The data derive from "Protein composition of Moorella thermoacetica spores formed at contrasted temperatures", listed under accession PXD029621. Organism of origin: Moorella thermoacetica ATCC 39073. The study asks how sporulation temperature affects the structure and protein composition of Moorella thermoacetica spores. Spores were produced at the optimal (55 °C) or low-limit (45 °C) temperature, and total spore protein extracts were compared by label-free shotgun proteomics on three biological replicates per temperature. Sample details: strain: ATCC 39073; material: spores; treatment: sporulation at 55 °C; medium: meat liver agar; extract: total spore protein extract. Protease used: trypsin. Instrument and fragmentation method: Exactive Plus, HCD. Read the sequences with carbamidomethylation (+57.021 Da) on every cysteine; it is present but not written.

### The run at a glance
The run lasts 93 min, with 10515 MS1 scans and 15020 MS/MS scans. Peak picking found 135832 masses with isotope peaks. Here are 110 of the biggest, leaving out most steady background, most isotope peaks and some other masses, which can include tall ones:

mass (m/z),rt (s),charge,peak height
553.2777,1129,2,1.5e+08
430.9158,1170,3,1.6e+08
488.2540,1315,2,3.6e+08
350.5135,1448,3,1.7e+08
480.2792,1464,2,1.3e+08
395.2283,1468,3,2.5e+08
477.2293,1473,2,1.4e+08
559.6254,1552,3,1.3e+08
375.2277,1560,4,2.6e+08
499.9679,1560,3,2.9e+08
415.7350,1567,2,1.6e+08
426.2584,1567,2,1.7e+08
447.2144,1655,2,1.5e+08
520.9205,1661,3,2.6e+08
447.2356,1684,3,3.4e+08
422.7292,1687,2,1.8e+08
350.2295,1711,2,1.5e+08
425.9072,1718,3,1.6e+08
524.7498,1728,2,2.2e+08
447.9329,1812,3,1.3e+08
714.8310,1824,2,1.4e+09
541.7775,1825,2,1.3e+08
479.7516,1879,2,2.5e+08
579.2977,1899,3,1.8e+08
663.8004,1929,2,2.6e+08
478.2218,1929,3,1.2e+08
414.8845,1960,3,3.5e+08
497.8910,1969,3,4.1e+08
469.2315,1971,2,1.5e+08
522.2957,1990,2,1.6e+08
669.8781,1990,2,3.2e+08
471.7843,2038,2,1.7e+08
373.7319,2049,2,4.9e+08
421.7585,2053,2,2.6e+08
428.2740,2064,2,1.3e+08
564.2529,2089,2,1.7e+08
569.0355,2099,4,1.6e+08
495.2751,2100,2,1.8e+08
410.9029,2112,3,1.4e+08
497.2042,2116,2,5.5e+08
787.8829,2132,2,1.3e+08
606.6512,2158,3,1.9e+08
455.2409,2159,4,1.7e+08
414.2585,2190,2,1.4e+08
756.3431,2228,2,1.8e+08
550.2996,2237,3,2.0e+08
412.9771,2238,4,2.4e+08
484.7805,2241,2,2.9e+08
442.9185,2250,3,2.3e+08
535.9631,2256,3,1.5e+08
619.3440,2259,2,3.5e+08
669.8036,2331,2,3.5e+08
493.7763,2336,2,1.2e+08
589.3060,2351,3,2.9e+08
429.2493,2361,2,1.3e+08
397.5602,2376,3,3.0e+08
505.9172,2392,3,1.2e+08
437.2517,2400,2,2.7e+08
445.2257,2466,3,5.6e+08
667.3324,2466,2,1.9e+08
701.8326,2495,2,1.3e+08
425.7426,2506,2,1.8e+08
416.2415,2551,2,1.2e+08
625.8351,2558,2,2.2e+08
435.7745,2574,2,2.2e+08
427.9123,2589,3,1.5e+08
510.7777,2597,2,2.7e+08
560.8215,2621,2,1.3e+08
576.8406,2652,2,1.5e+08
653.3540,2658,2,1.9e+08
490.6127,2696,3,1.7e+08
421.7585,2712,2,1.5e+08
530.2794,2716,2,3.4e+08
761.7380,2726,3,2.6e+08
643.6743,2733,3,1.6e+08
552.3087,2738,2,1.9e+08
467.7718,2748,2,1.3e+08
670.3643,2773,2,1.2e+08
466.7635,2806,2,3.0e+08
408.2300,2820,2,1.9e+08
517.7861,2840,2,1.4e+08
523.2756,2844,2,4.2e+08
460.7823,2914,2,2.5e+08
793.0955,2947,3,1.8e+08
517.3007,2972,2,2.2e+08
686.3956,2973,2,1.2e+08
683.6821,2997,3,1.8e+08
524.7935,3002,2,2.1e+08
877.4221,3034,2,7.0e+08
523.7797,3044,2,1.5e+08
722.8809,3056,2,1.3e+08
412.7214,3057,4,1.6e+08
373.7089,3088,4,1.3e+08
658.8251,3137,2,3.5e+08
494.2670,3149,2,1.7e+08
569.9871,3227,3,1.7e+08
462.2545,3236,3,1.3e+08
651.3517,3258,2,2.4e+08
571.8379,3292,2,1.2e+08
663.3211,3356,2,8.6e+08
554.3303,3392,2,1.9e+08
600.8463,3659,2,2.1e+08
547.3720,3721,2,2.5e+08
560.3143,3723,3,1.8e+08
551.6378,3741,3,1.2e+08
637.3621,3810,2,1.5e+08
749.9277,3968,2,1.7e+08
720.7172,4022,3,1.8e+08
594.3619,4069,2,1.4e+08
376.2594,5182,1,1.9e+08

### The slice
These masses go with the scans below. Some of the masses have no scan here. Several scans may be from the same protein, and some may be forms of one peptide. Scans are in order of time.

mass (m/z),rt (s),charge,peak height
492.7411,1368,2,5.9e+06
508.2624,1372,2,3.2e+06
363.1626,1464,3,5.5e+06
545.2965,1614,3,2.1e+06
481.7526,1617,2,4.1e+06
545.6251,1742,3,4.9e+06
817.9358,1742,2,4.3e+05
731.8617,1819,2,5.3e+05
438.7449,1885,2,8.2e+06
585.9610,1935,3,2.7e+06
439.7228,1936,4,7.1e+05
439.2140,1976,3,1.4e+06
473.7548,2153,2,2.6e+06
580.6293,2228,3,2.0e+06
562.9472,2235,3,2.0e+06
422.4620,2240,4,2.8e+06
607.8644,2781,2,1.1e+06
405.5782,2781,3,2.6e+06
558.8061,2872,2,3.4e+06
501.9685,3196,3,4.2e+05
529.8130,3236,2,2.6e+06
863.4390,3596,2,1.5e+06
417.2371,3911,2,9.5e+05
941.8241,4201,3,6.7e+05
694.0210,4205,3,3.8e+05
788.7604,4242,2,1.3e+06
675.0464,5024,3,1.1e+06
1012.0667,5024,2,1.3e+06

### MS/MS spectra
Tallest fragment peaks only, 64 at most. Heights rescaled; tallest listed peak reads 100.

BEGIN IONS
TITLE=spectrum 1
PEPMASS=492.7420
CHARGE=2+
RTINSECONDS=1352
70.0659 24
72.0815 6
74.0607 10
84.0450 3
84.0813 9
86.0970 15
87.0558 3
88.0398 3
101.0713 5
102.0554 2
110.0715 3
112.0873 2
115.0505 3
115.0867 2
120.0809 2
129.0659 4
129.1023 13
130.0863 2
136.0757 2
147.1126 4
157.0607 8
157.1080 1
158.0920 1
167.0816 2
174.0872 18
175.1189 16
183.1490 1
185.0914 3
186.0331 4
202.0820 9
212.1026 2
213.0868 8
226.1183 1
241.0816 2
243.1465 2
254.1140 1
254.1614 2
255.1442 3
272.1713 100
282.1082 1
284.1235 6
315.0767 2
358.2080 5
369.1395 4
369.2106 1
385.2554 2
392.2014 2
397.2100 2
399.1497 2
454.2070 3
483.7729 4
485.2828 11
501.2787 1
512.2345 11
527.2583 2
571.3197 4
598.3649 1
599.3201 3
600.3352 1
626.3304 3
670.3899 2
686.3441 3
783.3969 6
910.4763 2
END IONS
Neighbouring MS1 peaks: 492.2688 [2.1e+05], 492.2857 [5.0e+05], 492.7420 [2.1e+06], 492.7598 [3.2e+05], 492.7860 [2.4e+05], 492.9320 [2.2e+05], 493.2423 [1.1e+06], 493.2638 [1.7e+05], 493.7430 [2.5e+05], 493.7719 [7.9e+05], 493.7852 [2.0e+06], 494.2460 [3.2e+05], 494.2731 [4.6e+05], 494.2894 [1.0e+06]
Sequence: NSPDALDPR (99%)
Annotation:
70.0659	imm(P)
86.0970	imm(L/I)
87.0558	a1
88.0398	imm(D)
112.0873	imm(R-NH3)
157.1080	y1-H2O
158.0920	y1-NH3
167.0816	internal-SP-H2O
174.0872	a2
175.1189	y1
185.0914	internal-SP
202.0820	b2
213.0868	internal-PD
254.1614	y2-H2O
255.1442	y2-NH3
272.1713	y2
282.1082	b3-NH3
284.1235	internal-PDA
392.2014	y7(2+)
397.2100	internal-PDAL
512.2345	internal-PDALD
571.3197	y5
686.3441	y6
783.3969	y7

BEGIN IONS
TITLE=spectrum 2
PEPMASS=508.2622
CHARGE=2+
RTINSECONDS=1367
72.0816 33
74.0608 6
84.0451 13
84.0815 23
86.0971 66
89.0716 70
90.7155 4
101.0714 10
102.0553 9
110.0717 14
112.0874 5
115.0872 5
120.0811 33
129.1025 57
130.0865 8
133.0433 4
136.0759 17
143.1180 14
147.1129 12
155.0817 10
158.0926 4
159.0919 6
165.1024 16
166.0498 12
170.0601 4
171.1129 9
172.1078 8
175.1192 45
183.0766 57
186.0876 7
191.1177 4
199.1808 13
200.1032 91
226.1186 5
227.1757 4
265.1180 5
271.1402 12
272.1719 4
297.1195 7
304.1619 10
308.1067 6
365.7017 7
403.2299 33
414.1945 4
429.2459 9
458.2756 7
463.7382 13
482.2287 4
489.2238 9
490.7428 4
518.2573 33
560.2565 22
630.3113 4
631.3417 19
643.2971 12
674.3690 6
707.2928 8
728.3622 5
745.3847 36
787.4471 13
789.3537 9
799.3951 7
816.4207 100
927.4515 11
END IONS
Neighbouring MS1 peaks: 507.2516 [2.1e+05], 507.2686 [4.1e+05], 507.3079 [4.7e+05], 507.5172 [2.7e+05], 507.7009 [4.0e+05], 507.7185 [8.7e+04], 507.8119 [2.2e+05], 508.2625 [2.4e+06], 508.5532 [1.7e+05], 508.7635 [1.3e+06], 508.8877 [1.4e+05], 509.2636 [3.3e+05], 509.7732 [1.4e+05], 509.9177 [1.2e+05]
Sequence: AQANLDVER (99%)
Annotation:
72.0816	imm(V)
84.0451	imm(E-H2O)
86.0971	imm(L/I)
101.0714	imm(Q)
102.0553	imm(E)
112.0874	imm(R-NH3)
158.0926	y1-NH3
172.1078	a2
175.1192	y1
183.0766	b2-NH3
186.0876	internal-AN
200.1032	b2
271.1402	b3
304.1619	y2
403.2299	y3
463.7382	y8-H2O(2+)
518.2573	y4
631.3417	y5
728.3622	y6-NH3
745.3847	y6
799.3951	y7-NH3
816.4207	y7
927.4515	y8-NH3

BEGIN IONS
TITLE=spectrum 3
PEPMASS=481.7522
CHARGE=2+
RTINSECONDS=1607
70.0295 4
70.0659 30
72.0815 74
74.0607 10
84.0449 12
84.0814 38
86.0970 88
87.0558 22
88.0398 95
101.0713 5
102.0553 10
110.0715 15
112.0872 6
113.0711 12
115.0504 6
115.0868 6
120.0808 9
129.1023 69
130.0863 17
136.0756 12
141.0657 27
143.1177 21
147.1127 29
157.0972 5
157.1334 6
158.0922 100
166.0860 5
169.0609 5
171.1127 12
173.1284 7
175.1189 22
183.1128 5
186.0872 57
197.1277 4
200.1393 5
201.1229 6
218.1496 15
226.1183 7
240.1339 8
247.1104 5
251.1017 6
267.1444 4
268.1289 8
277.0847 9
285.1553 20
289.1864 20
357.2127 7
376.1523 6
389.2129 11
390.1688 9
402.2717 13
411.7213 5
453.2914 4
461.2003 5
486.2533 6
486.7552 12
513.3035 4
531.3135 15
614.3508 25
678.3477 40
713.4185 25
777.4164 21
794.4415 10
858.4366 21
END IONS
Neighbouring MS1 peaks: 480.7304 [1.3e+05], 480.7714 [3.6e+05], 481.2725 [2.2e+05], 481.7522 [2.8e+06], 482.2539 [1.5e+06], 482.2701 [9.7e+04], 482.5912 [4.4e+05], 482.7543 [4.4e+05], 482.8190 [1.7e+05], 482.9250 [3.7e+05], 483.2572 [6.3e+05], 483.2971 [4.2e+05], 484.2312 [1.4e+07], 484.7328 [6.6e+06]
Sequence: NAVM[Oxidation]ELAAK (99%)
Annotation:
72.0815	imm(V)
84.0449	imm(E-H2O)
84.0814	imm(K-NH3)
86.0970	imm(L/I)
87.0558	a1
102.0553	imm(E)
129.1023	y1-H2O
130.0863	y1-NH3
143.1177	internal-AV-CO
147.1127	y1
158.0922	a2
169.0609	b2-NH3
171.1127	internal-AV
186.0872	b2
200.1393	y2-H2O
201.1229	y2-NH3
218.1496	y2
247.1104	internal-VM[Oxidation]
267.1444	b3-H2O
268.1289	b3-NH3
277.0847	internal-M[Oxidation]E
285.1553	b3
289.1864	y3
357.2127	y7-CH4SO(2+)
376.1523	internal-VM[Oxidation]E
389.2129	y7(2+)
390.1688	internal-M[Oxidation]EL
402.2717	y4
513.3035	y5-H2O
531.3135	y5
614.3508	y6-CH4SO
678.3477	y6
713.4185	y7-CH4SO
777.4164	y7

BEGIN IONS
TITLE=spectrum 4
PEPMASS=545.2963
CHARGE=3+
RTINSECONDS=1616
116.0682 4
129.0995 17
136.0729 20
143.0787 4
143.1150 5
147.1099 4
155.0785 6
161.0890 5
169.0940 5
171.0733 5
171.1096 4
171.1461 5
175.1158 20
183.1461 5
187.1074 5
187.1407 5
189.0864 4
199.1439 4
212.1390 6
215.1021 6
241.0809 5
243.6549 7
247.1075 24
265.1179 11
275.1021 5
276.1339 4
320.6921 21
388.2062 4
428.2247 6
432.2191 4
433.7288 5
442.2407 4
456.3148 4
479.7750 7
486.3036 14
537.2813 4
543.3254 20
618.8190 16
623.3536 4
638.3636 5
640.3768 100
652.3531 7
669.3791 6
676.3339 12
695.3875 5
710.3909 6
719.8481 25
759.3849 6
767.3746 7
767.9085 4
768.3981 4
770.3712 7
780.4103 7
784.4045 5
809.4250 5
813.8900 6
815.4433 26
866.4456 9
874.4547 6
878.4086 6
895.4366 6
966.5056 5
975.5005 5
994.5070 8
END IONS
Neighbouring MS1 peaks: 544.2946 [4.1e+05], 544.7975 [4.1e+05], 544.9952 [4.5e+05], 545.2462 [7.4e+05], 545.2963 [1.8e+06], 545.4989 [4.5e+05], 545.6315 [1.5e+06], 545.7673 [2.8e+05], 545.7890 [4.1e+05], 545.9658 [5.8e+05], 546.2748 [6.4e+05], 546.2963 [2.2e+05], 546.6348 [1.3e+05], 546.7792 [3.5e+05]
Sequence: VDGRPIGNGQPGPITR (99%)
Annotation:
175.1158	y1
187.1074	a2
215.1021	b2
243.6549	y4(2+)
320.6921	y6(2+)
428.2247	b4
433.7288	b9(2+)
486.3036	y4
537.2813	b11-H2O(2+)
543.3254	y5
623.3536	y6-NH3
638.3636	b6
640.3768	y6
695.3875	b7
710.3909	y14(2+)
759.3849	y15-NH3(2+)
767.9085	y15(2+)
809.4250	b8
866.4456	b9
966.5056	a10
994.5070	b10

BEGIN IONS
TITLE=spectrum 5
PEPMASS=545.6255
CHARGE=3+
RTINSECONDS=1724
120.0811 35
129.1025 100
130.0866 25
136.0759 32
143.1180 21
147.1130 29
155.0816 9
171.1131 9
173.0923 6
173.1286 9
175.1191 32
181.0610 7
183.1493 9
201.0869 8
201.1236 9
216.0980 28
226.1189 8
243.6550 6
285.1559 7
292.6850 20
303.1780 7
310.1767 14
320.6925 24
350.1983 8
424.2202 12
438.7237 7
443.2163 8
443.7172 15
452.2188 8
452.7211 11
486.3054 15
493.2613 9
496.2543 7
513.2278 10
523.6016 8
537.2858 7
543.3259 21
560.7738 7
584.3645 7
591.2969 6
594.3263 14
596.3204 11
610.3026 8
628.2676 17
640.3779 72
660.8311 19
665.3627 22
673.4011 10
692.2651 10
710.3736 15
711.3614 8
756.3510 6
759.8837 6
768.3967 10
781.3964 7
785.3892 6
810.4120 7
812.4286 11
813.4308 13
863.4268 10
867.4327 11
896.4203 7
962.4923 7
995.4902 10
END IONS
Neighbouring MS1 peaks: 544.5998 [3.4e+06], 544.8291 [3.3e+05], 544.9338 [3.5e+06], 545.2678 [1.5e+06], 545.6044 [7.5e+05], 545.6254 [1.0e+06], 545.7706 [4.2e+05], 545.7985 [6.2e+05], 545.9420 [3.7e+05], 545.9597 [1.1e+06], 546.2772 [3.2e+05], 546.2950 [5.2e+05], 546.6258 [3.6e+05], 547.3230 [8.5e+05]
Compared with scan 4, this peptide measures about 0.99 Da heavier. Shared peaks include scan 4's y1, y4, y4(2+), y5, y6 and y6(2+). Shifted by that mass, divided by the ion's charge: scan 4's b8 to 810.4120, b9 to 867.4327, b10 to 995.4902, y15(2+) to 768.3967.
Sequence: VDGRPIGN[Deamidated]GQPGPITR (85%)
Annotation:
175.1191	y1
243.6550	y4(2+)
320.6925	y6(2+)
486.3054	y4
543.3259	y5
640.3779	y6
759.8837	y15-NH3(2+)
768.3967	y15(2+)
810.4120	b8
867.4327	b9
995.4902	b10

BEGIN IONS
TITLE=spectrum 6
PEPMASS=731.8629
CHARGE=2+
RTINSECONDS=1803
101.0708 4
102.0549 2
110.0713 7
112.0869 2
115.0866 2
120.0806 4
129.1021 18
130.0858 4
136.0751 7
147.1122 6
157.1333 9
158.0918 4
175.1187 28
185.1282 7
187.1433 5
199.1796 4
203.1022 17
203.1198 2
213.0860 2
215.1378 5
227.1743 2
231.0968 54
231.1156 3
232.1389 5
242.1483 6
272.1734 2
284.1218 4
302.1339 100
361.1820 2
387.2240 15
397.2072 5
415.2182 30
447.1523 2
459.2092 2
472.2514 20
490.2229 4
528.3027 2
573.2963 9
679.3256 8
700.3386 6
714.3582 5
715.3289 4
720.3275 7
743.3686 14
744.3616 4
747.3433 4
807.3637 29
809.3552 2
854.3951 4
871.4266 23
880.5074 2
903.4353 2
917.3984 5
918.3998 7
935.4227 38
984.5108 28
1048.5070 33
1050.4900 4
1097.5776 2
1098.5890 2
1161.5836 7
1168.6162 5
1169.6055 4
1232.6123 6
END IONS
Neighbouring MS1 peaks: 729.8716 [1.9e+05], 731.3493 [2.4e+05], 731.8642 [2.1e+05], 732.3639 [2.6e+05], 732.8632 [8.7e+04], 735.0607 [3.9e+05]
Sequence: TEAIIQSM[Oxidation]TPAER (99%)
Annotation:
101.0708	imm(Q)
102.0549	imm(E)
112.0869	imm(R-NH3)
157.1333	internal-AI-CO
158.0918	y1-NH3
175.1187	y1
185.1282	internal-AI
199.1796	internal-II-CO
203.1022	a2
213.0860	b2-H2O
227.1743	internal-II
231.0968	b2
242.1483	internal-IQ
284.1218	b3-H2O
302.1339	b3
387.2240	a4
397.2072	b4-H2O
415.2182	b4
459.2092	y8-H2O(2+)
472.2514	y4
528.3027	b5
573.2963	y5
720.3275	y6
743.3686	y7-CH4SO
807.3637	y7
871.4266	y8-CH4SO
918.3998	y8-NH3
935.4227	y8
984.5108	y9-CH4SO
1048.5070	y9
1161.5836	y10

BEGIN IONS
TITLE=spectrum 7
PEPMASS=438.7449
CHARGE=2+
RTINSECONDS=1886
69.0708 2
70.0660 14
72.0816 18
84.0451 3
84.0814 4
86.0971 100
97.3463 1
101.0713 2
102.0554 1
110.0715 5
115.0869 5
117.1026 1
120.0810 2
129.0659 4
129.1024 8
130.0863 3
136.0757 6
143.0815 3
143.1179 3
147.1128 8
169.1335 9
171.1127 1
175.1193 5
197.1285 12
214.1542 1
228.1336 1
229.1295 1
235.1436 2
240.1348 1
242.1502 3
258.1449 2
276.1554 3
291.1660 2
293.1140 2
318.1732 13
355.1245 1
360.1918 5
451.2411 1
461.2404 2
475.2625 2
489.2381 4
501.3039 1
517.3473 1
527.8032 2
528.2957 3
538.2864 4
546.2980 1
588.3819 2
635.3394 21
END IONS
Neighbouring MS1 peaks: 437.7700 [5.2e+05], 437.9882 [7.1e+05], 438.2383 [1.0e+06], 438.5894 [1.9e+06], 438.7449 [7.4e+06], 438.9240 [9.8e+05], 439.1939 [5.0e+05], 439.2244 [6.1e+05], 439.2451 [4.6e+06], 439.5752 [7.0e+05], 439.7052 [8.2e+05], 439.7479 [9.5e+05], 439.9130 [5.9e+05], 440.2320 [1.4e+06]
Sequence: AGIPVYEK (99%)
Annotation:
70.0660	imm(P)
72.0816	imm(V)
84.0451	imm(E-H2O)
84.0814	imm(K-NH3)
86.0971	imm(L/I)
101.0713	a2
102.0554	imm(E)
129.0659	b2
129.1024	y1-H2O
130.0863	y1-NH3
136.0757	imm(Y)
143.1179	internal-GI-CO
147.1128	y1
169.1335	internal-PV-CO
171.1127	internal-GI
197.1285	internal-PV
214.1542	a3
242.1502	b3
258.1449	y2-H2O
276.1554	y2
293.1140	internal-YE
318.1732	y5(2+)
360.1918	internal-PVY
489.2381	internal-PVYE
538.2864	y4
635.3394	y5

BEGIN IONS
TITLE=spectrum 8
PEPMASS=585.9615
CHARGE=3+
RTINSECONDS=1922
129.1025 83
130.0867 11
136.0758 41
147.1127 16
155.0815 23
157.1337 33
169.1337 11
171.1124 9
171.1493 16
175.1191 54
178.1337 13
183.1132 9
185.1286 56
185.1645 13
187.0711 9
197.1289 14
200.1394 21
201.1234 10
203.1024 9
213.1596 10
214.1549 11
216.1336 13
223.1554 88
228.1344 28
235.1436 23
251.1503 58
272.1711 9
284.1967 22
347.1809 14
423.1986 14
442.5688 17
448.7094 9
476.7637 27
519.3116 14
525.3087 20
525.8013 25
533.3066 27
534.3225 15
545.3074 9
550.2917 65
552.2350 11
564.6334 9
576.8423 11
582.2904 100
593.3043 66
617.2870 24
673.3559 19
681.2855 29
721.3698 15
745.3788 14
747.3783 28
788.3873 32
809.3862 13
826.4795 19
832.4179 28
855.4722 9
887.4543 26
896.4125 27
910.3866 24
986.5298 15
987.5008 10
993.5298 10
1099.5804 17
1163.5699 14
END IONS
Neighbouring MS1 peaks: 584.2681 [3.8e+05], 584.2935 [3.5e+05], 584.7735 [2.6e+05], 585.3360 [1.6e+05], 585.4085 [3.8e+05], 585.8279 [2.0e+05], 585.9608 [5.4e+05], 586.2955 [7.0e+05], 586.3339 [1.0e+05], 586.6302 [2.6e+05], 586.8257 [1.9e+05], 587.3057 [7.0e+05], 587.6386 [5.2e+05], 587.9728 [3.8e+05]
Sequence: HINLDPGLSKEEM[Oxidation]TR (99%)
Annotation:
175.1191	y1
203.1024	y3-H2O(2+)
223.1554	a2
251.1503	b2
347.1809	b3-H2O
423.1986	y3
448.7094	y7(2+)
550.2917	y10-CH4SO(2+)
582.2904	y10(2+)
593.3043	b5
617.2870	y5-CH4SO
681.2855	y5
745.3788	y6-CH4SO
747.3783	b7
809.3862	y6
832.4179	y7-CH4SO
896.4125	y7
1099.5804	y10-CH4SO
1163.5699	y10

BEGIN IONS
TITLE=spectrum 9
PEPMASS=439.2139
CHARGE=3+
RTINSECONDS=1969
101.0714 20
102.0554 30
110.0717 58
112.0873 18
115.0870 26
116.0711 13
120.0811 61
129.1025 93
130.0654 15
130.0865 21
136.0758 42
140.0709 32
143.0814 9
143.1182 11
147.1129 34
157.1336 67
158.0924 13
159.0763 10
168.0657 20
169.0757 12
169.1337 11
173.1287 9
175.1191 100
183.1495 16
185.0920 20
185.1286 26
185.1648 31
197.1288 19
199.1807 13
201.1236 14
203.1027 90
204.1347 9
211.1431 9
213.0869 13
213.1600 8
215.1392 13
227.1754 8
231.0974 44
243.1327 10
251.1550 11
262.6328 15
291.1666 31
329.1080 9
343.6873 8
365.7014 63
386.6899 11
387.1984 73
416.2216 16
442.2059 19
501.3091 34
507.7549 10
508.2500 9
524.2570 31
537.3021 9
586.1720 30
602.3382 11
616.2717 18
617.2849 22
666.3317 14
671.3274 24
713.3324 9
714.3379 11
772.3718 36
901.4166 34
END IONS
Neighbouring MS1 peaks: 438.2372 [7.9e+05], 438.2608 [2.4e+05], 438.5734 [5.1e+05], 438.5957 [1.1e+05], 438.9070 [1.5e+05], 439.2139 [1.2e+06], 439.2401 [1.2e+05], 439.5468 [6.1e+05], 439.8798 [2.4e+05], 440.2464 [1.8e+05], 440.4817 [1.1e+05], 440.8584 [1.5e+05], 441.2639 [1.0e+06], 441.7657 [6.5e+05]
Sequence: TEALETFHPDR (99%)
Annotation:
102.0554	imm(E)
110.0717	imm(H)
112.0873	imm(R-NH3)
120.0811	imm(F)
158.0924	y1-NH3
175.1191	y1
203.1027	a2
213.0869	b2-H2O
231.0974	b2
262.6328	y4(2+)
386.6899	y6(2+)
387.1984	y3
442.2059	y7-H2O(2+)
507.7549	y8(2+)
524.2570	y4
671.3274	y5
772.3718	y6
901.4166	y7

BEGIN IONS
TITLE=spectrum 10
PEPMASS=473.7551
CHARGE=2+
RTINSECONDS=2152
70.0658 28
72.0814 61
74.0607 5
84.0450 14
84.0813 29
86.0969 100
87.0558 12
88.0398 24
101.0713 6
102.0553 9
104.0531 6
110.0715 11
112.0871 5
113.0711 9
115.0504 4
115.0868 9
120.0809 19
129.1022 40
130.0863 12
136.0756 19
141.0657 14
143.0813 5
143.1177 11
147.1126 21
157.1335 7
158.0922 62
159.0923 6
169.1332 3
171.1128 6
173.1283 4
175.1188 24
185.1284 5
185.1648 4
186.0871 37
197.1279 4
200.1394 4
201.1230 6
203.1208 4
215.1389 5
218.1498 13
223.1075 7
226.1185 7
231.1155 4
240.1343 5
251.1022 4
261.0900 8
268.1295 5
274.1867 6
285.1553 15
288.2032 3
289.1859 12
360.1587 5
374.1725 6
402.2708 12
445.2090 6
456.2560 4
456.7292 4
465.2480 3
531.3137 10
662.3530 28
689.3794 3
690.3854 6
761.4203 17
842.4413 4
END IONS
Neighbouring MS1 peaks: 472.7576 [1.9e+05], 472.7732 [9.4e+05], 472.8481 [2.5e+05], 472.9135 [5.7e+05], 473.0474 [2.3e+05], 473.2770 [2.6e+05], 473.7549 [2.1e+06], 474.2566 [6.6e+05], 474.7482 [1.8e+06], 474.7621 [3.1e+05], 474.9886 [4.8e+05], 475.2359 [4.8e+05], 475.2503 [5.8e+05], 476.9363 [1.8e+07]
Compared with scan 3, this peptide measures about 15.99 Da lighter. Recurring here: scan 3's b2, b3, y1, y2, y3, y4 and y5. Shifted by that mass: that scan's y6 to 662.3530, y7 to 761.4203.
Sequence: NAVMELAAK (99%)
Annotation:
72.0814	imm(V)
84.0450	imm(E-H2O)
84.0813	imm(K-NH3)
86.0969	imm(L/I)
87.0558	a1
102.0553	imm(E)
104.0531	imm(M)
115.0868	internal-AA-CO
129.1022	y1-H2O
130.0863	y1-NH3
143.0813	internal-AA
143.1177	internal-AV-CO
147.1126	y1
157.1335	internal-LA-CO
158.0922	a2
171.1128	internal-AV
185.1284	internal-LA
186.0871	b2
200.1394	y2-H2O
201.1230	y2-NH3
203.1208	internal-VM-CO
218.1498	y2
231.1155	internal-VM
261.0900	internal-ME
268.1295	b3-NH3
285.1553	b3
289.1859	y3
360.1587	internal-VME
374.1725	internal-MEL
402.2708	y4
445.2090	internal-MELA
531.3137	y5
662.3530	y6
761.4203	y7

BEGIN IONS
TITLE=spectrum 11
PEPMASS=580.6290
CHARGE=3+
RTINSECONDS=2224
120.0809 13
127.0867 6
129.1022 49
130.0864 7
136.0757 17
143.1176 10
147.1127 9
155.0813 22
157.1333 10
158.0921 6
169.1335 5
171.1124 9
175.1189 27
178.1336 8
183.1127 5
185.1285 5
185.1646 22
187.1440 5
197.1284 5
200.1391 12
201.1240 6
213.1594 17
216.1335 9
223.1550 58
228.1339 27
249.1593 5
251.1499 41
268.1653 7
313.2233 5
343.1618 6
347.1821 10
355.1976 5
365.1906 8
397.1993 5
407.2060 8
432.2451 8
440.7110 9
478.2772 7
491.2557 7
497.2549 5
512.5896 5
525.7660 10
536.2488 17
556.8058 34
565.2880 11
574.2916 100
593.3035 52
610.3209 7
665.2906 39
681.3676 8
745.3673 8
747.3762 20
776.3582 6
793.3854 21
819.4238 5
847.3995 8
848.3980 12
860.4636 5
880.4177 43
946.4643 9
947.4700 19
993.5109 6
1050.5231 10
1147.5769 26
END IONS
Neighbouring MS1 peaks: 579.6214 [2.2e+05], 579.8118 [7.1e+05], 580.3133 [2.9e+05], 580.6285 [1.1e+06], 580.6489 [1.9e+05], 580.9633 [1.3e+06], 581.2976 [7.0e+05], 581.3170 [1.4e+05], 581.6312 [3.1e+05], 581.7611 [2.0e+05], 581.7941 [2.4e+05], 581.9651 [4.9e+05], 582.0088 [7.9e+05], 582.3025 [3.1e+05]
Relative to scan 8, the neutral mass is about 16.00 Da lighter. The peaks in common include scan 8's b2, b5, b7 and y1. Moved by the same mass, divided by the ion's charge: that scan's y3 to 407.2060, y5 to 665.2906, y6 to 793.3854, y7 to 880.4177, y7(2+) to 440.7110.
Sequence: HINLDPGLSKEEMTR (99%)
Annotation:
127.0867	internal-PG-CO
143.1176	internal-GL-CO
155.0813	internal-PG
158.0921	y1-NH3
171.1124	internal-GL
175.1189	y1
183.1127	internal-LS-H2O
200.1391	internal-IN-CO
201.1240	internal-LS
216.1335	internal-SK
223.1550	a2
228.1339	internal-IN
251.1499	b2
268.1653	internal-PGL
343.1618	internal-NLD
347.1821	b3-H2O
355.1976	internal-PGLS
365.1906	b3
397.1993	y6(2+)
407.2060	y3
440.7110	y7(2+)
478.2772	b4
497.2549	y8(2+)
525.7660	y9(2+)
536.2488	y4
565.2880	y10-H2O(2+)
574.2916	y10(2+)
593.3035	b5
665.2906	y5
745.3673	y13(2+)
747.3762	b7
776.3582	y6-NH3
793.3854	y6
860.4636	b8
880.4177	y7
993.5109	y8
1050.5231	y9
1147.5769	y10

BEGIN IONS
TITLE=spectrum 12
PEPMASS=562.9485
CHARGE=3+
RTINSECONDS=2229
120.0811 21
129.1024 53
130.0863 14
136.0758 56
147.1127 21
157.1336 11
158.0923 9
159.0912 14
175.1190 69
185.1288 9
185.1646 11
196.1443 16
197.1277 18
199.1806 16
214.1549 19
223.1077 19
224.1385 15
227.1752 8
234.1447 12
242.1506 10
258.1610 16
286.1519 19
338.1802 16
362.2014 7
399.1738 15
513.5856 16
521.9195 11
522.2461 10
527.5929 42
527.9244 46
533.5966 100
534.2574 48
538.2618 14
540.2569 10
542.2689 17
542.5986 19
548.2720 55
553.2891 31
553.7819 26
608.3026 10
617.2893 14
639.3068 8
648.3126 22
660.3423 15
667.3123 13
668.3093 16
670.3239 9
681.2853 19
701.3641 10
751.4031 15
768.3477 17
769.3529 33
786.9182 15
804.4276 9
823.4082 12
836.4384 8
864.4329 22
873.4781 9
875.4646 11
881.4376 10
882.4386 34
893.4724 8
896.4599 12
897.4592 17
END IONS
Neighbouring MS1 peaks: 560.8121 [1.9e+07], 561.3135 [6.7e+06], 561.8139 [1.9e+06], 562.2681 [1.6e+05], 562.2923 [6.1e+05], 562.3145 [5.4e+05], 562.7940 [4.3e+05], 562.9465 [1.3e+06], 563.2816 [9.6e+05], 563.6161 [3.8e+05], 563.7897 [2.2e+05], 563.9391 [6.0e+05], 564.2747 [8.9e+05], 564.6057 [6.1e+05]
Sequence: IVHEELTALM[Oxidation]GGGESK (90%)
Annotation:
129.1024	y1-H2O
130.0863	y1-NH3
147.1127	y1
185.1646	a2
234.1447	y2
608.3026	b5
617.2893	y7-CH4SO
681.2853	y7
804.4276	b7-H2O
875.4646	b8-H2O
893.4724	b8

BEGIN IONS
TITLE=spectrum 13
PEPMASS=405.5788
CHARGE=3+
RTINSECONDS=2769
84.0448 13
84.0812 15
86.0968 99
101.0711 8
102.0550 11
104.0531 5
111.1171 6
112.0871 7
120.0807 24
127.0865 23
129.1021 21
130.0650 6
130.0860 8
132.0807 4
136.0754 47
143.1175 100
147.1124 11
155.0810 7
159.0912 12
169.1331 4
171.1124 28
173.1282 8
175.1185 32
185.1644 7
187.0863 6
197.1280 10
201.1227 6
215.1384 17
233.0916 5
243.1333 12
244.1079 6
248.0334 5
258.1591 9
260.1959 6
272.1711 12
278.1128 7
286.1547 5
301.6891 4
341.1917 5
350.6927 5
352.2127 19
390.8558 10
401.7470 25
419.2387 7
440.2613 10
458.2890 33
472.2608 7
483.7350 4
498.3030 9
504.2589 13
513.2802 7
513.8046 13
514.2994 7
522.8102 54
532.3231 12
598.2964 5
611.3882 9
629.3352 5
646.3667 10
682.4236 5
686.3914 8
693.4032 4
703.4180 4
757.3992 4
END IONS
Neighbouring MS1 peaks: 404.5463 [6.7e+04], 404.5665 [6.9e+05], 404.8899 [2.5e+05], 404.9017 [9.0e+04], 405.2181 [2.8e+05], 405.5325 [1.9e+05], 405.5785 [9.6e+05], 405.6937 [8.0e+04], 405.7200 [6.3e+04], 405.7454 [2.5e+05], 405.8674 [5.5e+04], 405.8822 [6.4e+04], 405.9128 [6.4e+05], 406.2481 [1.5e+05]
Sequence: GLELVTLGTRR (99%)
Annotation:
84.0448	imm(E-H2O)
86.0968	imm(L/I)
102.0550	imm(E)
112.0871	imm(R-NH3)
143.1175	a2
171.1124	b2
173.1282	internal-VT-CO
175.1185	y1
197.1280	internal-TL-H2O
201.1227	internal-VT
215.1384	internal-TL
243.1333	internal-LE
301.6891	y5(2+)
352.2127	y6(2+)
401.7470	y7(2+)
458.2890	y8(2+)
472.2608	y4-NH3
513.8046	y9-H2O(2+)
514.2994	y9-NH3(2+)
522.8102	y9(2+)
686.3914	y6-NH3
703.4180	y6

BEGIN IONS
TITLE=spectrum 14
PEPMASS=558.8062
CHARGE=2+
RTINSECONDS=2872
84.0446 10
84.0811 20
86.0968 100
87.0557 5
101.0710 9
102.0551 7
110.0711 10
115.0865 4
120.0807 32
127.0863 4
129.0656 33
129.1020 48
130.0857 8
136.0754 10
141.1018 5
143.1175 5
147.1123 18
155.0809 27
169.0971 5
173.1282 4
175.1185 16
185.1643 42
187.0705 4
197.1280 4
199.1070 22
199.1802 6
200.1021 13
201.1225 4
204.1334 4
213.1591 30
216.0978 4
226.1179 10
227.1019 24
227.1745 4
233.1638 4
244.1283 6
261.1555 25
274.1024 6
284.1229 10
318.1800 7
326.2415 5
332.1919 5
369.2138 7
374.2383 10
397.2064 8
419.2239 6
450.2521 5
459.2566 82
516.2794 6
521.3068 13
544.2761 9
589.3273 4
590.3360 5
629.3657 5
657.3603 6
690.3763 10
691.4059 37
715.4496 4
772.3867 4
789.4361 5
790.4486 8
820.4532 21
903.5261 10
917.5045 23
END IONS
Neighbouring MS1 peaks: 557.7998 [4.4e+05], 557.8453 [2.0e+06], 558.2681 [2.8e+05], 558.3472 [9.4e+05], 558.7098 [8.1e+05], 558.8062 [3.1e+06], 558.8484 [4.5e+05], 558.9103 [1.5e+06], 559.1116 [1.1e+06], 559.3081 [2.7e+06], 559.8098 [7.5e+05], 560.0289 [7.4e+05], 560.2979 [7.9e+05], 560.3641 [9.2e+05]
Sequence: AGAPEGLFLNK (99%)
Annotation:
84.0446	imm(E-H2O)
84.0811	imm(K-NH3)
86.0968	imm(L/I)
87.0557	imm(N)
101.0710	a2
102.0551	imm(E)
120.0807	imm(F)
129.0656	b2
129.1020	y1-H2O
130.0857	y1-NH3
141.1018	internal-AP-CO
147.1123	y1
169.0971	internal-AP
187.0705	internal-EG
199.1070	internal-PE-CO
200.1021	b3
226.1179	internal-GAP
227.1019	internal-PE
244.1283	y2-NH3
261.1555	y2
284.1229	internal-PEG
318.1800	internal-GLF
374.2383	y3
397.2064	internal-PEGL
450.2521	y8-H2O(2+)
459.2566	y8(2+)
521.3068	y4
544.2761	internal-PEGLF
657.3603	internal-PEGLFL
691.4059	y6
820.4532	y7
917.5045	y8

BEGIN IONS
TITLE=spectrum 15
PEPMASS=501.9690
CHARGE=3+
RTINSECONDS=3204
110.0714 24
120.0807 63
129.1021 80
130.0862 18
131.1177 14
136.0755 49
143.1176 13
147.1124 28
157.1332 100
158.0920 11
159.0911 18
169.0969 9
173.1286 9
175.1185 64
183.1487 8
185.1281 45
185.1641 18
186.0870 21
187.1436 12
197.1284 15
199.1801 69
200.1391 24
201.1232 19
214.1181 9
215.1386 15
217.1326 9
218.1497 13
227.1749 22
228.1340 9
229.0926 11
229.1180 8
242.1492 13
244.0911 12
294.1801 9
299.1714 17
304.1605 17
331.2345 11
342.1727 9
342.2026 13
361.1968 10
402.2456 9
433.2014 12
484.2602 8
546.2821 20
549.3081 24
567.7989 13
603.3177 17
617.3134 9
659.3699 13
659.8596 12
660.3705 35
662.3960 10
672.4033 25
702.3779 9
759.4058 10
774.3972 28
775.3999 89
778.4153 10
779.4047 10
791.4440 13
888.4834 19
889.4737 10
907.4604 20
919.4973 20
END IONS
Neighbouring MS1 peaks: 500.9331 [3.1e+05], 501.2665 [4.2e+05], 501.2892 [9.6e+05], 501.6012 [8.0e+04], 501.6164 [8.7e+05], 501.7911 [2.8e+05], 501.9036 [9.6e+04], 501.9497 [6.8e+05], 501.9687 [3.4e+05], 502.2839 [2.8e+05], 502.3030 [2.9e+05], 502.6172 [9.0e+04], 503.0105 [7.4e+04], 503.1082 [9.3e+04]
Sequence: IKSLNYLNNIIAK (80%)
Annotation:
129.1021	y1-H2O
130.0862	y1-NH3
136.0755	imm(Y)
147.1124	y1
200.1391	y2-H2O
201.1232	y2-NH3
218.1497	y2
331.2345	y3
672.4033	y6
702.3779	b6-NH3
Probable second peptide in the scan: LLDLIEER, charge 2, m/z 500.79; its peaks: y1 175.1185, b2 227.1749, y2 304.1605, b3 342.2026, y3 433.2014, y5 659.3699, y6 774.3972

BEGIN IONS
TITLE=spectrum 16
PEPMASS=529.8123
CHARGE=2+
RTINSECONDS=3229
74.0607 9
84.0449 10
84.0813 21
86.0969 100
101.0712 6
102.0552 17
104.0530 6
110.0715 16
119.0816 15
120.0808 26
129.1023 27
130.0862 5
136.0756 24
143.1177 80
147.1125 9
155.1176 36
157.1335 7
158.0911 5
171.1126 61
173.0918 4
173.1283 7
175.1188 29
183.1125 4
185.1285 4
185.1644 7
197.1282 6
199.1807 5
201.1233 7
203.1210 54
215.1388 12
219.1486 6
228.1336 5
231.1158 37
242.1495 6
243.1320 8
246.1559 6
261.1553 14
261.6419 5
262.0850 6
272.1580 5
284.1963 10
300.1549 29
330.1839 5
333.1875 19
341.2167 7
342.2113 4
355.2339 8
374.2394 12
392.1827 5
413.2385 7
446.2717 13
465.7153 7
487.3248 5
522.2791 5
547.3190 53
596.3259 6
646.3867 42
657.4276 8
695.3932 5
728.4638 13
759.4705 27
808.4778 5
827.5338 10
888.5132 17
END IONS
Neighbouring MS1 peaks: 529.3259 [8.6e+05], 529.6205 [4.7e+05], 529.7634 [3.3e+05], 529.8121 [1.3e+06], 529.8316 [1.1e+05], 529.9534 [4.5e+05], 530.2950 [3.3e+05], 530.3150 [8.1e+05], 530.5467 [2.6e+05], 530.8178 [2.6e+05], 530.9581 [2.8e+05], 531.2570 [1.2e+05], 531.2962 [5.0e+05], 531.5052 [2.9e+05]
Relative to scan 13, the neutral mass is about 156.10 Da lighter. Shared peaks include scan 13's b2 and y1. Shifted by that mass: that scan's y6 to 547.3190 (y5 here).
Sequence: GLELVTLGTR (99%)
Annotation:
74.0607	imm(T)
84.0449	imm(E-H2O)
86.0969	imm(L/I)
102.0552	imm(E)
143.1177	a2
158.0911	y1-NH3
171.1126	b2
173.1283	internal-VT-CO
175.1188	y1
183.1125	internal-VT-H2O
197.1282	internal-TL-H2O
201.1233	internal-VT
215.1388	internal-TL
243.1320	internal-LE
272.1580	a3
300.1549	b3
333.1875	y3
413.2385	b4
446.2717	y4
547.3190	y5
646.3867	y6
759.4705	y7
888.5132	y8

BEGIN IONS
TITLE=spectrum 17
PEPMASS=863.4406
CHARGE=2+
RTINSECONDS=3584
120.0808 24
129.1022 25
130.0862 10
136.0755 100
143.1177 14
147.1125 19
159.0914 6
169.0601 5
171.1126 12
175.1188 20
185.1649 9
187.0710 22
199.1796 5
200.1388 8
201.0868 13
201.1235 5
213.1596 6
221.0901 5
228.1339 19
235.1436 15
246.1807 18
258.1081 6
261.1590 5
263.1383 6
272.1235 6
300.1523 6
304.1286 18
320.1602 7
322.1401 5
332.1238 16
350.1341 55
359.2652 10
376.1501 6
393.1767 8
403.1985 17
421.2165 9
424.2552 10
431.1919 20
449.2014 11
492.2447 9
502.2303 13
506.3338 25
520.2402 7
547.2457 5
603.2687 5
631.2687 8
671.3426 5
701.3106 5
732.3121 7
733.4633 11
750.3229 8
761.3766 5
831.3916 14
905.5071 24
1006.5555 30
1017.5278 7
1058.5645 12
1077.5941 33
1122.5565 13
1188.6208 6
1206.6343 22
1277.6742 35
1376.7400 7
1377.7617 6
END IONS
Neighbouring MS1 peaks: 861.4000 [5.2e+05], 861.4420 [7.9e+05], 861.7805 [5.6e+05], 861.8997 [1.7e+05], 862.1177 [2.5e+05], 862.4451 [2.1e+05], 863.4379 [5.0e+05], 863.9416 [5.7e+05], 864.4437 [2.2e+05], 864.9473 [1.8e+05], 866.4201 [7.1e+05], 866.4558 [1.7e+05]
Sequence: EGYVAEATGDNIFIVK (99%)
Annotation:
120.0808	imm(F)
129.1022	y1-H2O
130.0862	y1-NH3
136.0755	imm(Y)
143.1177	internal-VA-CO
147.1125	y1
169.0601	b2-H2O
171.1126	internal-VA
185.1649	internal-IV-CO
187.0710	b2
200.1388	internal-NI-CO
201.0868	internal-AE
213.1596	internal-IV
221.0901	internal-GY
228.1339	internal-NI
235.1436	internal-YV-CO
246.1807	y2
261.1590	internal-IF
263.1383	internal-YV
272.1235	internal-AEA
300.1523	internal-VAE
320.1602	internal-GYV
322.1401	a3
332.1238	b3-H2O
350.1341	b3
359.2652	y3
431.1919	b4-H2O
449.2014	b4
492.2447	a5
502.2303	b5-H2O
506.3338	y4
520.2402	b5
631.2687	b6-H2O
733.4633	y6
905.5071	y8
1006.5555	y9
1077.5941	y10
1188.6208	y11-H2O
1206.6343	y11
1277.6742	y12
1376.7400	y13

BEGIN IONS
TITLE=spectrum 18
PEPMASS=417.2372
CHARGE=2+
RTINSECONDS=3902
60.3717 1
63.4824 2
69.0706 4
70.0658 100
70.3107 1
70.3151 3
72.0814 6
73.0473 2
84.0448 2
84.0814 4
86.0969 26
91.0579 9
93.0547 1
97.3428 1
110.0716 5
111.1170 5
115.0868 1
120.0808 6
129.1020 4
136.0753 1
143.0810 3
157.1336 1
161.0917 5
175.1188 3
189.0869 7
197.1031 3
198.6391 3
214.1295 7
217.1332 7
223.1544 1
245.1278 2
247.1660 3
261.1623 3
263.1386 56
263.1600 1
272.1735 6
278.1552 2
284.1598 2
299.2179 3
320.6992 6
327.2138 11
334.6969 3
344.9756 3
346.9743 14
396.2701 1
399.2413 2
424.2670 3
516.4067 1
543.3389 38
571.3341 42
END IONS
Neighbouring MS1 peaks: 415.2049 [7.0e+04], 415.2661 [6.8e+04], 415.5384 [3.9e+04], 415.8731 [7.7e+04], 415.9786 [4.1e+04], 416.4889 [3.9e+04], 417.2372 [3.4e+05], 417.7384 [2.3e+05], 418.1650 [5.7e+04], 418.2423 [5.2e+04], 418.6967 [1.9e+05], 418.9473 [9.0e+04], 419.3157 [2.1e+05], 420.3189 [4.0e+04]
Sequence: GRIPFPF (98%)
Annotation:
70.0658	imm(P)
86.0969	imm(L/I)
120.0808	imm(F)
197.1031	b2-NH3
214.1295	b2
245.1278	y2-H2O
263.1386	y2
299.2179	a3
327.2138	b3
334.6969	b6(2+)
396.2701	a4
424.2670	b4
543.3389	a5
571.3341	b5

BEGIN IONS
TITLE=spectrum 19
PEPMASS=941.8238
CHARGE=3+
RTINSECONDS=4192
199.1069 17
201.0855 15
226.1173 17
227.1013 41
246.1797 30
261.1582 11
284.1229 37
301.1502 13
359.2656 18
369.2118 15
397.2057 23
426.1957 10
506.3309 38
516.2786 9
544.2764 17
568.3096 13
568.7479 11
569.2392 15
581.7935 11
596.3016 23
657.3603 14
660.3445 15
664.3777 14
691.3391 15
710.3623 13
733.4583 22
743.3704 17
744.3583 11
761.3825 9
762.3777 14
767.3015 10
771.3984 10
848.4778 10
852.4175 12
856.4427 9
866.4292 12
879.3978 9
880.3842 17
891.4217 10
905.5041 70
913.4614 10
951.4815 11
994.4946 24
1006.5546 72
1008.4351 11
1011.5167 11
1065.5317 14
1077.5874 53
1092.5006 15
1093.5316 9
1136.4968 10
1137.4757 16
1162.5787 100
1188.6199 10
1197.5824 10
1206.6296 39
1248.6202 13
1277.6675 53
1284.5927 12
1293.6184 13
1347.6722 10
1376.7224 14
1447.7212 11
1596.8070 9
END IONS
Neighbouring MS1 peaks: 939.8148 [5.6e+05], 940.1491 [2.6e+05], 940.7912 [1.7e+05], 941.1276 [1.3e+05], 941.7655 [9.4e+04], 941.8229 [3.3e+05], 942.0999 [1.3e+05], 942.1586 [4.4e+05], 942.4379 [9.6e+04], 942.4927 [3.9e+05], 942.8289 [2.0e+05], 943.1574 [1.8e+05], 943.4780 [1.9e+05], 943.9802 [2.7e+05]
Relative to scan 17, the neutral mass is about 1097.58 Da heavier. Recurring here: that scan's y4, y6, y8, y9, y10, y11, y12 and y13. Shifted by that mass: that scan's b3 to 1447.7212 (b14 here).
Sequence: AGAPEGLFLNKEGYVAEATGDNIFIVK (99%)
Annotation:
199.1069	internal-PE-CO
201.0855	internal-AE
226.1173	internal-GAP
227.1013	internal-PE
246.1797	y2
261.1582	internal-LF
284.1229	internal-PEG
359.2656	y3
397.2057	internal-PEGL
426.1957	b5
506.3309	y4
544.2764	internal-PEGLF
568.3096	a7
596.3016	b7
657.3603	internal-PEGLFL
733.4583	y6
743.3704	b8
848.4778	y7
856.4427	b9
905.5041	y8
1006.5546	y9
1077.5874	y10
1188.6199	y11-H2O
1206.6296	y11
1277.6675	y12
1376.7224	y13
1447.7212	b14
1596.8070	y15
Probable second peptide in the scan: HADNNVDIQEFMVM[Oxidation]PAGASDFASALR, charge 3, m/z 941.43; its peaks: y6 664.3777, y8 866.4292, y10 994.4946, y11 1065.5317, b10 1136.4968, y12 1162.5787

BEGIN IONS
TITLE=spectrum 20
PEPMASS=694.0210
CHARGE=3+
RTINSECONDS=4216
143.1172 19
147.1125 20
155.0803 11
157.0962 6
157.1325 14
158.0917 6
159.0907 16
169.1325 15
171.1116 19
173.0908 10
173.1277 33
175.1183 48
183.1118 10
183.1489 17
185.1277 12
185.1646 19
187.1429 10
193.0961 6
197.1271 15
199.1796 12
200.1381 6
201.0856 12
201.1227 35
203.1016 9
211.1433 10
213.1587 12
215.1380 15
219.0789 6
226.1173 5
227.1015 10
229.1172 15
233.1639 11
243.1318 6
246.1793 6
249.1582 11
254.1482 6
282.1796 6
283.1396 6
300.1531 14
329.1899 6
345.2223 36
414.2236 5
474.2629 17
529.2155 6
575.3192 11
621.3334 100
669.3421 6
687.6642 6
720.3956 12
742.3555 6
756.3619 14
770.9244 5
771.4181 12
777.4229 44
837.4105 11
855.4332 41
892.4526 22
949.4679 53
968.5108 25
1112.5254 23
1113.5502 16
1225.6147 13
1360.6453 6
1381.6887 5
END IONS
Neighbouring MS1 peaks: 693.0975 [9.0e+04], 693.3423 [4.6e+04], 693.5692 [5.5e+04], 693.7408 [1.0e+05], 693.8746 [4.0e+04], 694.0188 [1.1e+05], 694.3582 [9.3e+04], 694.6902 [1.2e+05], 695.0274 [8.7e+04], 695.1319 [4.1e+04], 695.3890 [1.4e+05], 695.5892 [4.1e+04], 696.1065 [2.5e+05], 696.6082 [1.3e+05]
Sequence: LSVFDHGVLYGDGVFEGIR (99%)
Annotation:
143.1172	internal-GI-CO
157.0962	internal-GV
158.0917	y1-NH3
171.1116	internal-GI
173.1277	a2
175.1183	y1
183.1118	b2-H2O
185.1646	internal-VL-CO
201.1227	b2
213.1587	internal-VL
282.1796	b3-H2O
300.1531	internal-EGI
345.2223	y3
474.2629	y4
621.3334	y5
720.3956	y6
756.3619	b7
777.4229	y7
837.4105	b8-H2O
855.4332	b8
892.4526	y8
949.4679	y9
968.5108	b9
1112.5254	y10
1113.5502	b10-H2O
1225.6147	y11
1360.6453	b13
1381.6887	y13

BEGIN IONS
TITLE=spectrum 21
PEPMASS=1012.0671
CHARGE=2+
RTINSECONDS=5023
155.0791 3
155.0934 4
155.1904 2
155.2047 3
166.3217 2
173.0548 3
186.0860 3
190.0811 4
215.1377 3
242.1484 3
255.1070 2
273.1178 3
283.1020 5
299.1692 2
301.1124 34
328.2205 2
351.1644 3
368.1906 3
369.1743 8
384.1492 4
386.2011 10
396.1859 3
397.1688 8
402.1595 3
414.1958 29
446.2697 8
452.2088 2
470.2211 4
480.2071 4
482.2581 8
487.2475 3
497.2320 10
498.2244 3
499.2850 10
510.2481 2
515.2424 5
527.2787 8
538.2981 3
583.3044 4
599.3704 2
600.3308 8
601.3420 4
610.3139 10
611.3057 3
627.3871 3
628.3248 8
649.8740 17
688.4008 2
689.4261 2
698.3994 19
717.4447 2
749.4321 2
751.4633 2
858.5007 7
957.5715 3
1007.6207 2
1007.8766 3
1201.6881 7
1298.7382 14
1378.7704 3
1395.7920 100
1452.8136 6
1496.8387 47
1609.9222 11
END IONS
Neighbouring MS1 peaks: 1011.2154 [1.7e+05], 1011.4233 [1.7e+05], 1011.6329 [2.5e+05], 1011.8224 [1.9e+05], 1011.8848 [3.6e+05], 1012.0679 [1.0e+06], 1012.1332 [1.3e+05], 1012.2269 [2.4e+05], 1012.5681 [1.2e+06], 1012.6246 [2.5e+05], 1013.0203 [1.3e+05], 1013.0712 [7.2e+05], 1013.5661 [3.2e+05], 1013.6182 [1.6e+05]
Sequence: N[Deamidated]GQLITPPPFVGLLEGITR (85%)
Annotation:
173.0548	b2
186.0860	internal-GQ
215.1377	internal-IT
242.1484	internal-QL
273.1178	a3
283.1020	b3-H2O
299.1692	internal-GQL
301.1124	b3
328.2205	internal-LIT
386.2011	a4
396.1859	b4-H2O
397.1688	b4-NH3
414.1958	b4
446.2697	y4
499.2850	a5
510.2481	b5-NH3
527.2787	b5
538.2981	internal-PPPFV
600.3308	a6
601.3420	y11(2+)
610.3139	b6-H2O
611.3057	b6-NH3
627.3871	internal-PFVGLL
628.3248	b6
649.8740	y12(2+)
688.4008	y6
698.3994	y13(2+)
858.5007	y8
957.5715	y9
1201.6881	y11
1298.7382	y12
1378.7704	y13-NH3
1395.7920	y13
1496.8387	y14
1609.9222	y15

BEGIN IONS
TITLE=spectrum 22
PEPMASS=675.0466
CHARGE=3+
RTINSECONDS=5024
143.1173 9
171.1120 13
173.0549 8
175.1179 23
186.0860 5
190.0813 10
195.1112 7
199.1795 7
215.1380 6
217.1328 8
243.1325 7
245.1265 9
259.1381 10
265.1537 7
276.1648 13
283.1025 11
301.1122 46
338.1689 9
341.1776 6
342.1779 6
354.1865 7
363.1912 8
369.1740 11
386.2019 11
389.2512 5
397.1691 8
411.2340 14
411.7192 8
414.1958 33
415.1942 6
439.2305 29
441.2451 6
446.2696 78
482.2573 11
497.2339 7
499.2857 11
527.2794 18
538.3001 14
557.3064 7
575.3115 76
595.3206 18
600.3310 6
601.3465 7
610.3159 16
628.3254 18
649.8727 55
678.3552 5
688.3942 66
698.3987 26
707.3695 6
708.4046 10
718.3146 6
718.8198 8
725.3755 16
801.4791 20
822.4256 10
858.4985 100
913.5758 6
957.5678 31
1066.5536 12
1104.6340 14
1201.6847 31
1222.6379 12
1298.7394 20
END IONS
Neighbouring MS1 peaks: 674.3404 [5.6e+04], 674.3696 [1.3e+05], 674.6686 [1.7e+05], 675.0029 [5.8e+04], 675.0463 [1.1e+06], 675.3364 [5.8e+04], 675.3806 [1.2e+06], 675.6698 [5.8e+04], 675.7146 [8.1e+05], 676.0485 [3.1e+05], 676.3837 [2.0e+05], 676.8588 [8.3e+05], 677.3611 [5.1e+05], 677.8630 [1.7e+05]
The same neutral mass as scan 21, at another charge and at about the same time. The peaks in common include scan 21's y6, y8, y9, y11, y11(2+), y12, y12(2+) and y13(2+).
Sequence: N[Deamidated]GQLITPPPFVGLLEGITR (95%)
Annotation:
143.1173	internal-GL-CO
171.1120	internal-GL
173.0549	b2
175.1179	y1
186.0860	internal-GQ
195.1112	internal-PP
215.1380	internal-IT
217.1328	internal-PF-CO
243.1325	internal-LE
245.1265	internal-PF
259.1381	y2-NH3
276.1648	y2
283.1025	b3-H2O
301.1122	b3
342.1779	internal-PPF
386.2019	a4
389.2512	y3
397.1691	b4-NH3
414.1958	b4
439.2305	internal-PPPF
441.2451	internal-PPFV
446.2696	y4
499.2857	a5
527.2794	b5
538.3001	internal-PPPFV
557.3064	y5-H2O
575.3115	y5
595.3206	internal-PPPFVG
600.3310	a6
601.3465	y11(2+)
610.3159	b6-H2O
628.3254	b6
649.8727	y12(2+)
688.3942	y6
698.3987	y13(2+)
707.3695	b7-H2O
725.3755	b7
801.4791	y7
822.4256	b8
858.4985	y8
957.5678	y9
1066.5536	b10
1104.6340	y10
1201.6847	y11
1222.6379	b12
1298.7394	y12

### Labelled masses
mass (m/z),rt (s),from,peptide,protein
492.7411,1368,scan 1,NSPDALDPR,ilvE
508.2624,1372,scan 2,AQANLDVER,ffh
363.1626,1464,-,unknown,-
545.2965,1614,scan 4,VDGRPIGNGQPGPITR,ilvE
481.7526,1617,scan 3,NAVM[Oxidation]ELAAK,ilvE
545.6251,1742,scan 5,VDGRPIGN[Deamidated]GQPGPITR,ilvE
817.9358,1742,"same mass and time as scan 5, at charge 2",VDGRPIGN[Deamidated]GQPGPITR,ilvE
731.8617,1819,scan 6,TEAIIQSM[Oxidation]TPAER,ffh
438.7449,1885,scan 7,AGIPVYEK,ilvE
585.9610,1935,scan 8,HINLDPGLSKEEM[Oxidation]TR,ilvE
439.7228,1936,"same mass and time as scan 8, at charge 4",HINLDPGLSKEEM[Oxidation]TR,ilvE
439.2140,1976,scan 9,TEALETFHPDR,ffh
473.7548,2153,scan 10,NAVMELAAK,ilvE
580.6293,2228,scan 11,HINLDPGLSKEEMTR,ilvE
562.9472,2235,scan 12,IVHEELTALM[Oxidation]GGGESK,ffh
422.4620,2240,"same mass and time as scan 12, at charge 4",IVHEELTALM[Oxidation]GGGESK,ffh
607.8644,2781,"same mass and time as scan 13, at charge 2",GLELVTLGTRR,ilvE
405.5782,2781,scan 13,GLELVTLGTRR,ilvE
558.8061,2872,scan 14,AGAPEGLFLNK,ilvE
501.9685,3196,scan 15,IKSLNYLNNIIAK (uncertain),"ilvE, if the peptide is right"
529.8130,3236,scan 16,GLELVTLGTR,ilvE
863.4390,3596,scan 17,EGYVAEATGDNIFIVK,ilvE
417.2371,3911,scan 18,GRIPFPF,ffh
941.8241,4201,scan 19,AGAPEGLFLNKEGYVAEATGDNIFIVK,ilvE
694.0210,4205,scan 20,LSVFDHGVLYGDGVFEGIR,ilvE
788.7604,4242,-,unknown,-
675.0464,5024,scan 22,N[Deamidated]GQLITPPPFVGLLEGITR,ilvE
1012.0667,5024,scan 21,N[Deamidated]GQLITPPPFVGLLEGITR,ilvE

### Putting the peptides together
- Scans 1, 3, 4, 5, 7, 8, 10, 11, 13, 14, 16, 17, 19, 20, 21 and 22: 12 peptides of Branched-chain-amino-acid aminotransferase (ilvE, Q2RG92). These scans cover residues 19-37, 59-73, 130-149, 168-230 and 258-273 of its 292 residues. Scan 15 may belong here too.
- Scans 2, 6, 9, 12 and 18: 5 peptides of Signal recognition particle protein (ffh, Q2RJV8). These scans cover residues 79-94, 280-290, 308-316, 376-388 and 441-447 of its 447 residues.